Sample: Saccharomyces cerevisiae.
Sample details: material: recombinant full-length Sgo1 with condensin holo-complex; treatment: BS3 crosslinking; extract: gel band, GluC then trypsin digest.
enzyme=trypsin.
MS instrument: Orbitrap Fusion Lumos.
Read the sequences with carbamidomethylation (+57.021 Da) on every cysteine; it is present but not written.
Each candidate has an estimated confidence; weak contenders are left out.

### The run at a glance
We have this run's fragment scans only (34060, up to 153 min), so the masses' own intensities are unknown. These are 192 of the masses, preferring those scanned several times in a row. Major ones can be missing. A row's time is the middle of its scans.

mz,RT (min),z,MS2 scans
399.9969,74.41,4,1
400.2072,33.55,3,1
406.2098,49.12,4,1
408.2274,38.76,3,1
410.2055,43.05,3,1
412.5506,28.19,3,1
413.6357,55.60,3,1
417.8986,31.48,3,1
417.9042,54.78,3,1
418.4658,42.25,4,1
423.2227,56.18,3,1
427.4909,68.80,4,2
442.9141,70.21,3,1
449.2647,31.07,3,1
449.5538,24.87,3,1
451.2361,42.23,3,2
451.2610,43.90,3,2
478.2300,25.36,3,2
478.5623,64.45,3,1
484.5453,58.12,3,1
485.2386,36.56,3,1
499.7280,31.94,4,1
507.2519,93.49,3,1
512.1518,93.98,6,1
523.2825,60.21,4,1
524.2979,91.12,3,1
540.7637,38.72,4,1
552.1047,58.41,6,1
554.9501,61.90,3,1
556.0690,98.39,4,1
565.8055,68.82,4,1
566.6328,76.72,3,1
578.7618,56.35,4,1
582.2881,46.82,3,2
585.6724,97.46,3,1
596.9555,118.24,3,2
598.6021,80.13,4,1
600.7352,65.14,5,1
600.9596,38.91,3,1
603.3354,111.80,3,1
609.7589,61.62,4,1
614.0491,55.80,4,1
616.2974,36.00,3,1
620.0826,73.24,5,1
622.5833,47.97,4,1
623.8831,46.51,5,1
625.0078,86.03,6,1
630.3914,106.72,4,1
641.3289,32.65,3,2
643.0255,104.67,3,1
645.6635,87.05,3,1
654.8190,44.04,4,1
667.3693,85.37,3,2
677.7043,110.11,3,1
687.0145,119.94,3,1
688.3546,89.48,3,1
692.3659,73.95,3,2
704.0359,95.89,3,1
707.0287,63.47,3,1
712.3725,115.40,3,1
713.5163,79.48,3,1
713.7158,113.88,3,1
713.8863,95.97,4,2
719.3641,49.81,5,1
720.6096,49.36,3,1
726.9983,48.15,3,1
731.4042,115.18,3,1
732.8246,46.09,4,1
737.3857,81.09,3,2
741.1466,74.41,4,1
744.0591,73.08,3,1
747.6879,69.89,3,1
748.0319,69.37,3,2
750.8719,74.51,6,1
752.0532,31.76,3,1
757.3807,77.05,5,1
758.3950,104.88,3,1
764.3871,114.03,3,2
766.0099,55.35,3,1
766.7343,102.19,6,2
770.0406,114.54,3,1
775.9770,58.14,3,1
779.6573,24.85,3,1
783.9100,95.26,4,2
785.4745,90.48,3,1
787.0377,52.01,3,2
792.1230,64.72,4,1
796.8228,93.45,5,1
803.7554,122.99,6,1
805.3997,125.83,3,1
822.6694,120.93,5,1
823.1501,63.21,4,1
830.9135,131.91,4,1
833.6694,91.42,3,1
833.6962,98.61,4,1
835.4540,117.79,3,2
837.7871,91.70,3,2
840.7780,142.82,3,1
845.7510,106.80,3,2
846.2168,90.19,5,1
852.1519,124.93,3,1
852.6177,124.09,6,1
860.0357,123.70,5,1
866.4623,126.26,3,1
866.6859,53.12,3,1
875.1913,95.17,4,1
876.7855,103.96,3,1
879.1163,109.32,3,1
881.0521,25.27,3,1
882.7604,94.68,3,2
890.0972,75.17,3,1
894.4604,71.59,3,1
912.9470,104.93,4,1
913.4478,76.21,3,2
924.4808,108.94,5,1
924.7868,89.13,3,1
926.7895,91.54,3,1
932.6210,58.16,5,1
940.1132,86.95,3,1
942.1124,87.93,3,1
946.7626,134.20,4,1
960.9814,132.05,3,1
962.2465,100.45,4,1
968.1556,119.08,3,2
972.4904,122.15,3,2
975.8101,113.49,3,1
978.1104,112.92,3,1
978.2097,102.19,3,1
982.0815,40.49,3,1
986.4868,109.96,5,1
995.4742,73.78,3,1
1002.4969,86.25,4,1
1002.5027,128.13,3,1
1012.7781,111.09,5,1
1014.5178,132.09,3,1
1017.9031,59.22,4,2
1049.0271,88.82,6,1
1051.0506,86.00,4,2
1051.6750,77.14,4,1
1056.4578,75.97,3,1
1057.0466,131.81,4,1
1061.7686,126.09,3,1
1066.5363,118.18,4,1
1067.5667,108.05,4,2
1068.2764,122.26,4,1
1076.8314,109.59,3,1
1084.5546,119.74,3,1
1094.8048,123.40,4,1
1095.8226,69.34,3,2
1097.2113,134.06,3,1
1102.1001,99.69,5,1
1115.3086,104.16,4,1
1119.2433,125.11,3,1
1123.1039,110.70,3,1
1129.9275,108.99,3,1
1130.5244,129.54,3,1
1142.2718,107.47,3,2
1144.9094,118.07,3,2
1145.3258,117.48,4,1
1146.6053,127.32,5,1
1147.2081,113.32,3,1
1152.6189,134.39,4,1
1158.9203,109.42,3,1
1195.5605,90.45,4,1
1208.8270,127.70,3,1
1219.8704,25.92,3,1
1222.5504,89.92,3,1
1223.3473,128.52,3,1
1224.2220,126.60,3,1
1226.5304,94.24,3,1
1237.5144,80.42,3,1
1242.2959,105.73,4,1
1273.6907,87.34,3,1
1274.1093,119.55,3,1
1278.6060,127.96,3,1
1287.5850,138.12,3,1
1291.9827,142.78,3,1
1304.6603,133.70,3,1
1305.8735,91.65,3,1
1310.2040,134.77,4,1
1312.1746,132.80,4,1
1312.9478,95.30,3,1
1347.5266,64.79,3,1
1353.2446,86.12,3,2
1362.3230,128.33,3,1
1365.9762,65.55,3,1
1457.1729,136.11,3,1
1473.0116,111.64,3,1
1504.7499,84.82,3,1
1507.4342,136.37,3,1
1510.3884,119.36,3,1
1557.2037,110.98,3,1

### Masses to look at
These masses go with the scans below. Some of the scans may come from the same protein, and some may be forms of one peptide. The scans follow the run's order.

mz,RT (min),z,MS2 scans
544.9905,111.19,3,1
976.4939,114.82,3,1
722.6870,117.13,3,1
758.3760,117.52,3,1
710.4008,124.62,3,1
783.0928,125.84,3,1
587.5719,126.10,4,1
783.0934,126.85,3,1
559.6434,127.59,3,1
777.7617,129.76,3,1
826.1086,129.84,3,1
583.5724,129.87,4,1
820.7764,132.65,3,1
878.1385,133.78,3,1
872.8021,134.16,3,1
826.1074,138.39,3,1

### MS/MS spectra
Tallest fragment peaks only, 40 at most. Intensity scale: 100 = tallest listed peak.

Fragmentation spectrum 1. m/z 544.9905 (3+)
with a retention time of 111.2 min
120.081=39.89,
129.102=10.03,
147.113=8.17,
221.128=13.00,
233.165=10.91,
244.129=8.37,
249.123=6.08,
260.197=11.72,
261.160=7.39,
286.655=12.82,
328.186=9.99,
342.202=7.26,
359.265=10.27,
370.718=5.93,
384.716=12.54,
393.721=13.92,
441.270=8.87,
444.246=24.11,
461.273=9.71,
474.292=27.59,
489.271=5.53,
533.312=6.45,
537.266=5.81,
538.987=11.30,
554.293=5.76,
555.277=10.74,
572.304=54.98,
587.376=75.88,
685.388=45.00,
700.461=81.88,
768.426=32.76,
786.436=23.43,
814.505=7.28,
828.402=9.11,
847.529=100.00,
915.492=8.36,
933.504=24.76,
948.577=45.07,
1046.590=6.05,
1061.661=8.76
Assignments: y1 +K 147.113, y2 +L 260.197, y3 +V 359.265, y4 +D 474.292, y5 +I 587.376, y6 +L 700.461, y7 +F 847.529, y8 +T 948.577, y9 +L 1061.661, b2 +KD 244.129, b4 +TV 444.246, b5 +Q 572.304, b5^2 286.655, b6 +L 685.388, b7 +T 786.436, b7^2 393.721, b8 +F 933.504, b9 +L 1046.590, y1-H2O 129.102, b5-H2O 554.293, b5-NH3 555.277, b7-H2O 768.426, b7-H2O^2 384.716, b8-H2O 915.492, precursor-H2O^3 538.987, internal TF-CO 221.128, internal FL-CO 233.165, internal TF 249.123, internal FL 261.160, internal IDV 328.186, internal LID 342.202, internal LIDV 441.270, internal FLID 489.271, immonium F 120.081
Interpretation: KDTVQLTFLIDVLK (confidence 0.99)
Protein: Condensin complex subunit 3 (YCG1, Q06680)

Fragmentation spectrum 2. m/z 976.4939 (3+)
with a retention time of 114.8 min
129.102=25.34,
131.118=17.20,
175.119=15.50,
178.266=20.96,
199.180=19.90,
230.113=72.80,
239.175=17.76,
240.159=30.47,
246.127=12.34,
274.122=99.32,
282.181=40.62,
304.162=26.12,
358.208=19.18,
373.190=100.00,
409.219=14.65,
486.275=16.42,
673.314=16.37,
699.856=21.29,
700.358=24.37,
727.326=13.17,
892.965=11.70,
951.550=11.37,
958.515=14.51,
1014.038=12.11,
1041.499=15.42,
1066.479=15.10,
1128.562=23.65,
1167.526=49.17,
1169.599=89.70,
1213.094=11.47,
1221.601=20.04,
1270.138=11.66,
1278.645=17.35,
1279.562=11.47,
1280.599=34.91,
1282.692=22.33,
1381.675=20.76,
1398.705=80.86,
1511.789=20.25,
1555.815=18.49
Assignments: y2 +PN 230.113, y3 +K 358.208, y8 958.515, y12 1398.705, y12^2 699.856, y13 +I 1511.789, y16^2 +SSV 892.965, y20^2 1128.562, y21^2 +W 1221.601, b2 +LC 274.122, b3 +V 373.190, b4 +L 486.275, y12-NH3 1381.675, y21-NH3^2 1213.094, a2 246.127, y12^2 iso1 700.358
Interpretation: LCVLWDDLQSSVIPEVDREAMLKPN (confidence 0.90)
Protein: Condensin complex subunit 3 (YCG1, Q06680)

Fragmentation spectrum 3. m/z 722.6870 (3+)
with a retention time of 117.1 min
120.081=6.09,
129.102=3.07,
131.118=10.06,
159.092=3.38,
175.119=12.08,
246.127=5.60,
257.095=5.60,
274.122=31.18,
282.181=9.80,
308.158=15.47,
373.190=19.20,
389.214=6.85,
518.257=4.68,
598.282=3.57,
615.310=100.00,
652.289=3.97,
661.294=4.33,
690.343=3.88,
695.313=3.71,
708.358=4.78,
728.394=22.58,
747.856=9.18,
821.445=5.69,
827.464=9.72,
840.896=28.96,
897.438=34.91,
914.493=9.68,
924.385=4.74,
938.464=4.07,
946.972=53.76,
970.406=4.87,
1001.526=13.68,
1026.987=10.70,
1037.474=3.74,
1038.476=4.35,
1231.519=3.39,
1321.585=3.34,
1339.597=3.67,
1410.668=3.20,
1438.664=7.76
Relative to scan 2, this peptide measures about 761.42 Da lighter. Shared peaks include scan 2's b2 and b3. Shifted by that mass, divided by the ion's charge: scan 2's y20^2 to 747.856 (y13^2 here), y21^2 to 840.896 (y14^2 here).
Assignments: y1 +R 175.119, y3 +VD 389.214, y4 +E 518.257, y5 +P 615.310, y5^2 308.158, y6 +I 728.394, y7 +V 827.464, y8 +S 914.493, y9 +S 1001.526, y12^2 +D(+21.98)LQ 690.343, y13^2 +D 747.856, y14^2 +W 840.896, y15^2 +L 897.438, y16^2 +V 946.972, y17^2 +C 1026.987, b2 +LC 274.122, b3 +V 373.190, b7 924.385, b8 +L 1037.474, b11 +QSS 1339.597, b12 +V 1438.664, y5-NH3 598.282, y16-NH3^2 938.464, b11-H2O 1321.585, a2 246.127, a12 1410.668, immonium W 159.092, b8 iso1 1038.476
Interpretation: LCVLWDDLQSSVIPEVDR plus a sodium ion in place of a proton (+21.982 Da), site not determined (confidence 0.90)
Protein: Condensin complex subunit 3 (YCG1, Q06680)

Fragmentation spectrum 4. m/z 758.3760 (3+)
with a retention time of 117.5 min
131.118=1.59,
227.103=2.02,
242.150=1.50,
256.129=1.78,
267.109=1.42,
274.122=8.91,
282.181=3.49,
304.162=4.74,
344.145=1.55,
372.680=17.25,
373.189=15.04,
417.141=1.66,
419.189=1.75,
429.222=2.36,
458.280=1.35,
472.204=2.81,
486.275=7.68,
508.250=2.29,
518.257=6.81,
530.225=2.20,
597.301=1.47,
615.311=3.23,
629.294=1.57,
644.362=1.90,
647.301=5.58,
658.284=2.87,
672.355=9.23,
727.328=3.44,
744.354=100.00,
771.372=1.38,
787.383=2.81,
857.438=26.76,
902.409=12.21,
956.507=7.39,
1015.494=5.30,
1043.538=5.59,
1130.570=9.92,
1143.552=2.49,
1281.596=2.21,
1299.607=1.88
Compared with scan 2, this peptide measures about 654.35 Da lighter. Shared peaks include that scan's b2, b3 and b4. Shifted by that mass, divided by the ion's charge: that scan's y8 to 304.162 (y2 here), y12 to 744.354 (y6 here), y12^2 to 372.680 (y6^2 here), y13 to 857.438 (y7 here).
Assignments: y2 +RE 304.162, y3 +D 419.189, y4 +V 518.257, y5 +E 647.301, y6 +P 744.354, y6^2 372.680, y7 +I 857.438, y7^2 429.222, y8 +V 956.507, y9 +S 1043.538, y10 +S 1130.570, b2 +LC 274.122, b3 +V 373.189, b4 +L 486.275, b5 +W 672.355, b6 +D 787.383, b7 +D 902.409, b8 +L 1015.494, b9 +Q 1143.552, y5-H2O 629.294, y6-NH3 727.328, b11-H2O 1299.607, a4 458.280, a5 644.362, internal PE 227.103, internal LQ 242.150, internal DDL 344.145, internal WDD 417.141, internal DDLQ 472.204, internal LWDD 530.225, internal PEVDR 597.301
Interpretation: LCVLWDDLQSSVIPEVDRE (confidence 0.99)
Protein: Condensin complex subunit 3 (YCG1, Q06680)

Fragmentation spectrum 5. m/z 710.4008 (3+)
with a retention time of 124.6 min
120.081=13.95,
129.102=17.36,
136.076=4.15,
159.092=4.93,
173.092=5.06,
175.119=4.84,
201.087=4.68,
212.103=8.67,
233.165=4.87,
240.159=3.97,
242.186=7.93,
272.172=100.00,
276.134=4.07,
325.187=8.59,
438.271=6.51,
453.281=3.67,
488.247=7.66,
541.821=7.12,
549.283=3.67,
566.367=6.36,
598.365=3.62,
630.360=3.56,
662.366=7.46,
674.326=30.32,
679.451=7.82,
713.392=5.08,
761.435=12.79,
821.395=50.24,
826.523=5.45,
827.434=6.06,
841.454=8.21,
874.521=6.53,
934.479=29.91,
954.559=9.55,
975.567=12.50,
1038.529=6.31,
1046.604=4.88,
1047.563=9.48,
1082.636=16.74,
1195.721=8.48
Assignments: y1 +R 175.119, y2 +P 272.172, y4 +TD 488.247, y5 +W 674.326, y6 +F 821.395, y7 +L 934.479, y8 +L 1047.563, b2 +LK 242.186, b4 +PN 453.281, b5 +I 566.367, b6 +I 679.451, b7 +F 826.523, b9 +QQ 1082.636, b9^2 541.821, b10 +L 1195.721, b10^2 598.365, internal PN 212.103, internal FQ 276.134, internal PNI 325.187, internal PNII 438.271, immonium F 120.081, immonium W 159.092
Interpretation: LKPNIIFQQLLFWTDPR (confidence 0.99)
Protein: Condensin complex subunit 3 (YCG1, Q06680)

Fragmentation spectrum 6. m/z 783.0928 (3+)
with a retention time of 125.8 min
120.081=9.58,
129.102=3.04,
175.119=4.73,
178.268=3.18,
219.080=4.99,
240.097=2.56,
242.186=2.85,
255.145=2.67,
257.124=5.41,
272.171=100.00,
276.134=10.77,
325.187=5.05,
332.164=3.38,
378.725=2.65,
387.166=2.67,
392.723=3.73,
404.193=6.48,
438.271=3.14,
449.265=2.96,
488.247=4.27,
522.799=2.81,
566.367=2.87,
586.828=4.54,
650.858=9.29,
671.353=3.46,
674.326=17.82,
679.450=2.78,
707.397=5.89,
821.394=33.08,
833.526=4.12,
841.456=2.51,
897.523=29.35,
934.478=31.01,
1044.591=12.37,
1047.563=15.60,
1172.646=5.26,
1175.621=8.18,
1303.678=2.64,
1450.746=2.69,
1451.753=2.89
Against scan 5, the neutral mass is about 218.08 Da heavier. Recurring here: that scan's y1, y2, y4, y5, y6, y7 and y8. Shifted by that mass, divided by the ion's charge: that scan's b4 to 671.353 (b6 here), b6 to 897.523 (b8 here), b7 to 1044.591 (b9 here), b9^2 to 650.858 (b11^2 here), b10^2 to 707.397 (b12^2 here).
Assignments: y1 +R 175.119, y2 +P 272.171, y4 +TD 488.247, y5 +W 674.326, y6 +F 821.394, y7 +L 934.478, y8 +L 1047.563, y9 +Q 1175.621, y10 +Q 1303.678, y11 +F 1450.746, b2 +AM(+15.99) 219.080, b3 +L 332.164, b6 +KPN 671.353, b7^2 +I 392.723, b8 +I 897.523, b8^2 449.265, b9 +F 1044.591, b9^2 522.799, b10 +Q 1172.646, b10^2 586.828, b11^2 +Q 650.858, b12^2 +L 707.397, y2-NH3 255.145, b8-CH4SO 833.526, internal LK 242.186, internal QQ 257.124, internal FQ 276.134, internal PNI 325.187, internal FQQ 404.193, internal PNII 438.271, immonium F 120.081, y11 iso1 1451.753
Interpretation: AM(+15.99)LKPNIIFQQLLFWTDPR (confidence 0.99)
Protein: Condensin complex subunit 3 (YCG1, Q06680)

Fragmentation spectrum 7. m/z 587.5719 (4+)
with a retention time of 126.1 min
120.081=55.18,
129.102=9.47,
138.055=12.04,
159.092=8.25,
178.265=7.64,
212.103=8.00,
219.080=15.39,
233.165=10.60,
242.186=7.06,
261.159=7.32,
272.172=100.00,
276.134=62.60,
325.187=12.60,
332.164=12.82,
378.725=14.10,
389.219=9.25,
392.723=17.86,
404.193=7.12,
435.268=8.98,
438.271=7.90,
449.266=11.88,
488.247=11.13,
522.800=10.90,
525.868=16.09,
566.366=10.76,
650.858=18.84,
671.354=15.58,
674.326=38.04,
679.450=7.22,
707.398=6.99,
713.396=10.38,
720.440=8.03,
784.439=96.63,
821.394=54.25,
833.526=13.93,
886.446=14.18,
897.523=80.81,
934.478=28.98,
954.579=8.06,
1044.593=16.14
Same neutral mass as scan 6, in a different charge state and at about the same time. The peaks in common include that scan's b9^2, b11^2, b12^2, y2, y4, y5, y6 and y7.
Assignments: y2 +PR 272.172, y4 +TD 488.247, y5 +W 674.326, y6 +F 821.394, y7 +L 934.478, b2 +AM(+15.99) 219.080, b3 +L 332.164, b6 +KPN 671.354, b7 +I 784.439, b7^2 392.723, b8 +I 897.523, b8^2 449.266, b9 +F 1044.593, b9^2 522.800, b11^2 +QQ 650.858, b12^2 +L 707.398, b7-CH4SO 720.440, b8-CH4SO 833.526, internal PN 212.103, internal IF-CO 233.165, internal LK 242.186, internal IF 261.159, internal FQ 276.134, internal PNI 325.187, internal M(+15.99)LK 389.219, internal FQQ 404.193, internal PNII 438.271, internal PNIIFQ 713.396, immonium F 120.081, immonium W 159.092
Interpretation: AM(+15.99)LKPNIIFQQLLFWTDPR (confidence 0.99)
Protein: Condensin complex subunit 3 (YCG1, Q06680)

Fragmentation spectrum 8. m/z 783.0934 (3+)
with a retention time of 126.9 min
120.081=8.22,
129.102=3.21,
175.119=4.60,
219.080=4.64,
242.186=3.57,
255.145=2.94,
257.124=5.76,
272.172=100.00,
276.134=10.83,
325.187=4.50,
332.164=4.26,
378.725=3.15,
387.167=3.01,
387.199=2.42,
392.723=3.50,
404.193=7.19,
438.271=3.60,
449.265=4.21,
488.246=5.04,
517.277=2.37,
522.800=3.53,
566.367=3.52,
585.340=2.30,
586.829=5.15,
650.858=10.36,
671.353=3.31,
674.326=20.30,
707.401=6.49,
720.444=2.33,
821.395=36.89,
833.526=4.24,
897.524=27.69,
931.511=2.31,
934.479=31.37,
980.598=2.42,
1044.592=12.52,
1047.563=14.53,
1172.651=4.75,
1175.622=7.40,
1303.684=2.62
Same neutral mass as scan 7, in a different charge state. The peaks in common include scan 7's b9^2, b11^2, b12^2, y2, y4, y5, y6 and y7.
Assignments: y1 +R 175.119, y2 +P 272.172, y3 +D 387.199, y4 +T 488.246, y5 +W 674.326, y6 +F 821.395, y7 +L 934.479, y8 +L 1047.563, y9 +Q 1175.622, y10 +Q 1303.684, b2 +AM(+15.99) 219.080, b3 +L 332.164, b6 +KPN 671.353, b7^2 +I 392.723, b8 +I 897.524, b8^2 449.265, b9 +F 1044.592, b9^2 522.800, b10 +Q 1172.651, b10^2 586.829, b11^2 +Q 650.858, b12^2 +L 707.401, y2-NH3 255.145, b7-CH4SO 720.444, b8-CH4SO 833.526, b9-CH4SO 980.598, internal LK 242.186, internal QQ 257.124, internal FQ 276.134, internal PNI 325.187, internal FQQ 404.193, internal PNII 438.271, internal IFQQ 517.277, internal PNIIF 585.340, immonium F 120.081
Interpretation: AM(+15.99)LKPNIIFQQLLFWTDPR (confidence 0.99)
Protein: Condensin complex subunit 3 (YCG1, Q06680)

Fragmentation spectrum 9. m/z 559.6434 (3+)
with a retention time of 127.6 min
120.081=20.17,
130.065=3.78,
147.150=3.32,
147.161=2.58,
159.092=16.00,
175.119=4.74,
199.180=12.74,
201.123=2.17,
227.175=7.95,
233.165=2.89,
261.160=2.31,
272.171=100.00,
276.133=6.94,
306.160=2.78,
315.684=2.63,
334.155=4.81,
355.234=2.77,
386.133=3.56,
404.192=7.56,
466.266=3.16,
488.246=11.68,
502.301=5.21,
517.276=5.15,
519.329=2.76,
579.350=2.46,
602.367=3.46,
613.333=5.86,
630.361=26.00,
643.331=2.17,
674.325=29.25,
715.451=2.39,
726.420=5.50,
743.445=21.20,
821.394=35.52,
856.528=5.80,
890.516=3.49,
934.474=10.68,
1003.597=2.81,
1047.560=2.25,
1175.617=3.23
Against scan 5, this peptide measures about 452.27 Da lighter. Recurring here: scan 5's y1, y2, y4, y5, y6, y7 and y8. Moved by the same mass: that scan's b6 to 227.175 (b2 here), b9 to 630.361 (b5 here), b10 to 743.445 (b6 here).
Assignments: y1 +R 175.119, y2 +P 272.171, y4 +TD 488.246, y5 +W 674.325, y6 +F 821.394, y7 +L 934.474, y8 +L 1047.560, y9 +Q 1175.617, b2 +II 227.175, b4 +FQ 502.301, b5 +Q 630.361, b6 +L 743.445, b7 +L 856.528, b8 +F 1003.597, y10-H2O^2 643.331, b5-NH3 613.333, b6-NH3 726.420, a2 199.180, a5 602.367, a6 715.451, internal IF-CO 233.165, internal IF 261.160, internal FQ 276.133, internal FW-CO 306.160, internal FW 334.155, internal QLL 355.234, internal FQQ 404.192, internal IFQQ 517.276, immonium F 120.081, immonium W 159.092
Interpretation: IIFQQLLFWTDPR (confidence 0.99)
Protein: Condensin complex subunit 3 (YCG1, Q06680)

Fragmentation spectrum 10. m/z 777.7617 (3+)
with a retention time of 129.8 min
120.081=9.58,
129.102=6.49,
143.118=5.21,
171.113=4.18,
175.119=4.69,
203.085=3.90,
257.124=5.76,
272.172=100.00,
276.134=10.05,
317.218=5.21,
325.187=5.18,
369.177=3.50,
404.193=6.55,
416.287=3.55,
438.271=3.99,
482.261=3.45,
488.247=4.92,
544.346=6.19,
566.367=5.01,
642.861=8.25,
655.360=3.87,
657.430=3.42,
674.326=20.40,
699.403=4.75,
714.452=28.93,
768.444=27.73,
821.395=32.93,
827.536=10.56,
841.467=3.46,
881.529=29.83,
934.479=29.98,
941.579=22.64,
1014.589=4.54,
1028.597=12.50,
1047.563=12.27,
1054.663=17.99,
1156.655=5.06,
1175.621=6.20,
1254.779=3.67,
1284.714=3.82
Against scan 6, this peptide measures about 15.99 Da lighter. Recurring here: scan 6's y1, y2, y4, y5, y6, y7, y8 and y9. Moved by the same mass: scan 6's b2 to 203.085, b6 to 655.360, b8 to 881.529, b9 to 1028.597, b10 to 1156.655.
Assignments: y1 +R 175.119, y2 +P 272.172, y4 +TD 488.247, y5 +W 674.326, y6 +F 821.395, y7 +L 934.479, y8 +L 1047.563, y9 +Q 1175.621, b2 +AM 203.085, b6 655.360, b7 +I 768.444, b8 +I 881.529, b9 +F 1028.597, b10 +Q 1156.655, b11 +Q 1284.714, b11^2 642.861, b12^2 +L 699.403, internal QQ 257.124, internal FQ 276.134, internal PNI 325.187, internal FQQ 404.193, internal PNII 438.271, immonium F 120.081
Interpretation: AMLKPNIIFQQLLFWTDPR (confidence 0.99)
Protein: Condensin complex subunit 3 (YCG1, Q06680)

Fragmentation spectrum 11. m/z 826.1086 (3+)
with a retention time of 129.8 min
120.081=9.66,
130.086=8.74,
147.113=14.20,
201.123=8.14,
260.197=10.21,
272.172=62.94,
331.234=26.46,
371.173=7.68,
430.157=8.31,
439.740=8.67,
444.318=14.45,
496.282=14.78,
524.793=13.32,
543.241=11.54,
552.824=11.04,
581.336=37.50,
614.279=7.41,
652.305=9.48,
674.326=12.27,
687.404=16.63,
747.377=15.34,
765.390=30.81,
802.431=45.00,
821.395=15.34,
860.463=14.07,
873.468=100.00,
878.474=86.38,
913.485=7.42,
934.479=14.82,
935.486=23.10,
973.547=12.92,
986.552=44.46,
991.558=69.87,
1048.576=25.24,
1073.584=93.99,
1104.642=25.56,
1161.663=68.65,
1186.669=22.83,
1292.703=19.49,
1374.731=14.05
Relative to scan 7, this peptide measures about 129.05 Da heavier. Recurring here: scan 7's y2, y5, y6 and y7. Shifted by that mass: that scan's b7 to 913.485 (b8 here).
Assignments: y2 +PR 272.172, y5 +WTD 674.326, y6 +F 821.395, y7 +L 934.479, b8 913.485, immonium F 120.081
Interpretation: EAM(+15.99)LKPNIIFQQLLFWTDPR (confidence 0.90)
Protein: Condensin complex subunit 3 (YCG1, Q06680)
Likely also present: EQIHGSIIILGMLSLADNEIALK (3+, m/z 826.79): y1 147.113, y2 260.197, y3 331.234, y4 444.318, b6 652.305, y6 687.404, b7 765.390, y7 802.431, y8 873.468, b8 878.474, y9 986.552, b9 991.558, y10 1073.584, b10 1104.642, b11 1161.663, y11 1186.669, b12 1292.703, y13 1374.731

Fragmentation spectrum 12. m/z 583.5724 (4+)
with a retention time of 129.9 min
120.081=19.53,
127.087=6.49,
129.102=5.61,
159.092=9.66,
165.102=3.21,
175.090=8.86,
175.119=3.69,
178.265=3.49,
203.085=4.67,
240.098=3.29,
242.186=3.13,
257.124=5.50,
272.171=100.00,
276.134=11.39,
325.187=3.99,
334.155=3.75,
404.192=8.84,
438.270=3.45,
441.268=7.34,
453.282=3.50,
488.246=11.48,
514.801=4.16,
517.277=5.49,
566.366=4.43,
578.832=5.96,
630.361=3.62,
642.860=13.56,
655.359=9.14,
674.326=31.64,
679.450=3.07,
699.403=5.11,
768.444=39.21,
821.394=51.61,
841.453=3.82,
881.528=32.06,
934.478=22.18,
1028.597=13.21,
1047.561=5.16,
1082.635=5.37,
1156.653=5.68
Same neutral mass as scan 10, at another charge and at about the same time. Shared peaks include that scan's b12^2, y1, y2, y4, y5, y6, y7 and y8.
Assignments: y1 +R 175.119, y2 +P 272.171, y4 +TD 488.246, y5 +W 674.326, y6 +F 821.394, y7 +L 934.478, y8 +L 1047.561, b2 +AM 203.085, b6 655.359, b7 +I 768.444, b8 +I 881.528, b8^2 441.268, b9 +F 1028.597, b9^2 514.801, b10 +Q 1156.653, b10^2 578.832, b11^2 +Q 642.860, b12^2 +L 699.403, a2 175.090, internal LK 242.186, internal QQ 257.124, internal FQ 276.134, internal PNI 325.187, internal FW 334.155, internal FQQ 404.192, internal PNII 438.270, internal LKPN 453.282, internal IFQQ 517.277, immonium F 120.081, immonium W 159.092
Interpretation: AMLKPNIIFQQLLFWTDPR (confidence 0.99)
Protein: Condensin complex subunit 3 (YCG1, Q06680)

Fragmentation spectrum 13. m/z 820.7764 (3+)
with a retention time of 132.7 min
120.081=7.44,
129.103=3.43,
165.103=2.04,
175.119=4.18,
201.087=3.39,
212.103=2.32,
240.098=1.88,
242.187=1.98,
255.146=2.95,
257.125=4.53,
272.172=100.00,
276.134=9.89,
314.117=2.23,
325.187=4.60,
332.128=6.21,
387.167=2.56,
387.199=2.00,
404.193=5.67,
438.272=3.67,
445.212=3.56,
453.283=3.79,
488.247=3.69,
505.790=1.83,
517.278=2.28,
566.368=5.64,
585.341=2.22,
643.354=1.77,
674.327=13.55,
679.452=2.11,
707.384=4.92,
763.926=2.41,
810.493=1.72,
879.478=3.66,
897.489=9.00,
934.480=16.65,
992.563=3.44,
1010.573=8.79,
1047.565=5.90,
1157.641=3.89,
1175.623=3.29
Compared with scan 11, the neutral mass is about 16.00 Da lighter. Recurring here: scan 11's y2, y5 and y7. Shifted by that mass: scan 11's b8 to 897.489.
Assignments: y1 +R 175.119, y2 +P 272.172, y3 +D 387.199, y4 +T 488.247, y5 +W 674.327, y7 +LF 934.480, y8 +L 1047.565, y9 +Q 1175.623, b2 +EA 201.087, b3 +M 332.128, b4 +L 445.212, b8 897.489, b9 +I 1010.573, b9^2 505.790, b10 +F 1157.641, b11^2 +Q 643.354, b12^2 +Q 707.384, b13^2 +L 763.926, y2-NH3 255.146, b3-H2O 314.117, b8-H2O 879.478, b9-H2O 992.563, internal PN 212.103, internal LK 242.187, internal QQ 257.125, internal FQ 276.134, internal PNI 325.187, internal FQQ 404.193, internal PNII 438.272, internal LKPN 453.283, internal IFQQ 517.278, internal PNIIF 585.341, immonium F 120.081
Interpretation: EAMLKPNIIFQQLLFWTDPR (confidence 0.99)
Protein: Condensin complex subunit 3 (YCG1, Q06680)

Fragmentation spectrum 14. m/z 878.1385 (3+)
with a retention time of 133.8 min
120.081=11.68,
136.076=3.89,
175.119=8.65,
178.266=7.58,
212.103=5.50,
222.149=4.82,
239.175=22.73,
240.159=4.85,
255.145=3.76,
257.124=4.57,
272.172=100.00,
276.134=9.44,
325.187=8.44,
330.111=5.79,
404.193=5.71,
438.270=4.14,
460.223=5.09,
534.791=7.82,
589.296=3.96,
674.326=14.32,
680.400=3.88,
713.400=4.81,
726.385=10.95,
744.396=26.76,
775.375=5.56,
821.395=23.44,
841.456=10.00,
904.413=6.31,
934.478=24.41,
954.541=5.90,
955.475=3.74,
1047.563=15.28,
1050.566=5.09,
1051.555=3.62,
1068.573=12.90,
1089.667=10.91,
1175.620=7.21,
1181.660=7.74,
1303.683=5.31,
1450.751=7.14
Compared with scan 11, this peptide measures about 156.09 Da heavier. Recurring here: that scan's y2, y5, y6 and y7.
Assignments: y1 +R 175.119, y2 +P 272.172, y5 +WTD 674.326, y6 +F 821.395, y7 +L 934.478, y8 +L 1047.563, y9 +Q 1175.620, y10 +Q 1303.683, y11 +F 1450.751, y2-NH3 255.145, b14-NH3^2 841.456, internal PN 212.103, internal QQ 257.124, internal FQ 276.134, internal PNI 325.187, internal FQQ 404.193, internal PNII 438.270, internal PNIIFQ 713.400, immonium F 120.081
Interpretation: REAM(+15.99)LKPNIIFQQLLFWTDPR (confidence 0.90)
Protein: Condensin complex subunit 3 (YCG1, Q06680)

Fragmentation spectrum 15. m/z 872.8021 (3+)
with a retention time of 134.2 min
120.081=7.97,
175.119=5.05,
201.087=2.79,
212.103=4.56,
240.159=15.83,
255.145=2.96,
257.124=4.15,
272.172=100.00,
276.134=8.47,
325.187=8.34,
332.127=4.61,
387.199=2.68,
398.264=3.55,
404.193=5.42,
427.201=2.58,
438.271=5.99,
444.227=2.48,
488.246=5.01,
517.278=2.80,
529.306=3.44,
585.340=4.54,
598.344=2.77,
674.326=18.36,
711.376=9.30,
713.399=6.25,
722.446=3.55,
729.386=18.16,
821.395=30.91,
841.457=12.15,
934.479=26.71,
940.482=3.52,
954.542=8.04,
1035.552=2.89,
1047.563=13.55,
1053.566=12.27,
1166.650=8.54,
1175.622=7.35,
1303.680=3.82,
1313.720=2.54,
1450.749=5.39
Compared with scan 14, the neutral mass is about 16.01 Da lighter. Shared peaks include scan 14's y2, y5, y6, y7, y8, y9, y10 and y11.
Assignments: y1 +R 175.119, y2 +P 272.172, y3 +D 387.199, y4 +T 488.246, y5 +W 674.326, y6 +F 821.395, y7 +L 934.479, y8 +L 1047.563, y9 +Q 1175.622, y10 +Q 1303.680, y11 +F 1450.749, y2-NH3 255.145, internal EA 201.087, internal PN 212.103, internal QQ 257.124, internal FQ 276.134, internal PNI 325.187, internal EAM 332.127, internal FQQ 404.193, internal PNII 438.271, internal IFQQ 517.278, internal PNIIF 585.340, internal PNIIFQ 713.399, immonium F 120.081
Interpretation: REAMLKPNIIFQQLLFWTDPR (confidence 0.90)
Protein: Condensin complex subunit 3 (YCG1, Q06680)

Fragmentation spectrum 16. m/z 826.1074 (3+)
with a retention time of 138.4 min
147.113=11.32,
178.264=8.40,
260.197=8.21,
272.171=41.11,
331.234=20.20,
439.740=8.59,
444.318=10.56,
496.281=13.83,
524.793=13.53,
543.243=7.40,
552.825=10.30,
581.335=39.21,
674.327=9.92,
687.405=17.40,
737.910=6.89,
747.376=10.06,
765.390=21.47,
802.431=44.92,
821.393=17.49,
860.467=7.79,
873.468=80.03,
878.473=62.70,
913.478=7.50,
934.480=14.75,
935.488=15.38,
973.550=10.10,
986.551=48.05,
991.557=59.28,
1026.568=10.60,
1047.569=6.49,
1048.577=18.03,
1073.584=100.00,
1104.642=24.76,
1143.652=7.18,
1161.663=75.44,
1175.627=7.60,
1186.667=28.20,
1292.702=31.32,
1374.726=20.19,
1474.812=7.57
The same precursor as scan 11, but 9 min later. The peaks in common include that scan's b8, y2, y5, y6 and y7.
Assignments: y2 +PR 272.171, y5 +WTD 674.327, y6 +F 821.393, y7 +L 934.480, y8 +L 1047.569, y9 +Q 1175.627, b8 913.478, b9 +I 1026.568, y7 iso1 935.488
Interpretation: EAM(+15.99)LKPNIIFQQLLFWTDPR (confidence 0.90)
Protein: Condensin complex subunit 3 (YCG1, Q06680)
Likely also present: EQIHGSIIILGMLSLADNEIALK (3+, m/z 826.79): y1 147.113, y2 260.197, y3 331.234, y4 444.318, y6 687.405, b7 765.390, y7 802.431, y8 873.468, b8 878.473, y9 986.551, b9 991.557, y10 1073.584, b10 1104.642, b11 1161.663, y11 1186.667, b12 1292.702, y13 1374.726

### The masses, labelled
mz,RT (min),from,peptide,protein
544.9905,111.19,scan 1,KDTVQLTFLIDVLK,YCG1
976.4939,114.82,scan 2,LCVLWDDLQSSVIPEVDREAMLKPN,YCG1
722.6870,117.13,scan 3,"LCVLWDDLQSSVIPEVDR and a sodium ion in place of a proton (+21.982 Da), position not fixed by the fragments",YCG1
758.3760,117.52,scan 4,LCVLWDDLQSSVIPEVDRE,YCG1
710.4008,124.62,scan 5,LKPNIIFQQLLFWTDPR,YCG1
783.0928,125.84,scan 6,AM(+15.99)LKPNIIFQQLLFWTDPR,YCG1
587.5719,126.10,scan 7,AM(+15.99)LKPNIIFQQLLFWTDPR,YCG1
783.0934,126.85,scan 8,AM(+15.99)LKPNIIFQQLLFWTDPR,YCG1
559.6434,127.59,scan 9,IIFQQLLFWTDPR,YCG1
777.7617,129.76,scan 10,AMLKPNIIFQQLLFWTDPR,YCG1
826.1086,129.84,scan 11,EAM(+15.99)LKPNIIFQQLLFWTDPR,YCG1
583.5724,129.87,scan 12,AMLKPNIIFQQLLFWTDPR,YCG1
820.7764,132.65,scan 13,EAMLKPNIIFQQLLFWTDPR,YCG1
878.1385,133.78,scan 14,REAM(+15.99)LKPNIIFQQLLFWTDPR,YCG1
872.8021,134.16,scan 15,REAMLKPNIIFQQLLFWTDPR,YCG1
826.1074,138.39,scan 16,EAM(+15.99)LKPNIIFQQLLFWTDPR,YCG1

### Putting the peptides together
- Scans 1, 2, 3, 4, 5, 6, 7, 8, 9, 10, 11, 12, 13, 14, 15 and 16: 9 peptides of Condensin complex subunit 3 (YCG1, Q06680). These scans cover residues 776-813 and 824-837 of its 1035 residues.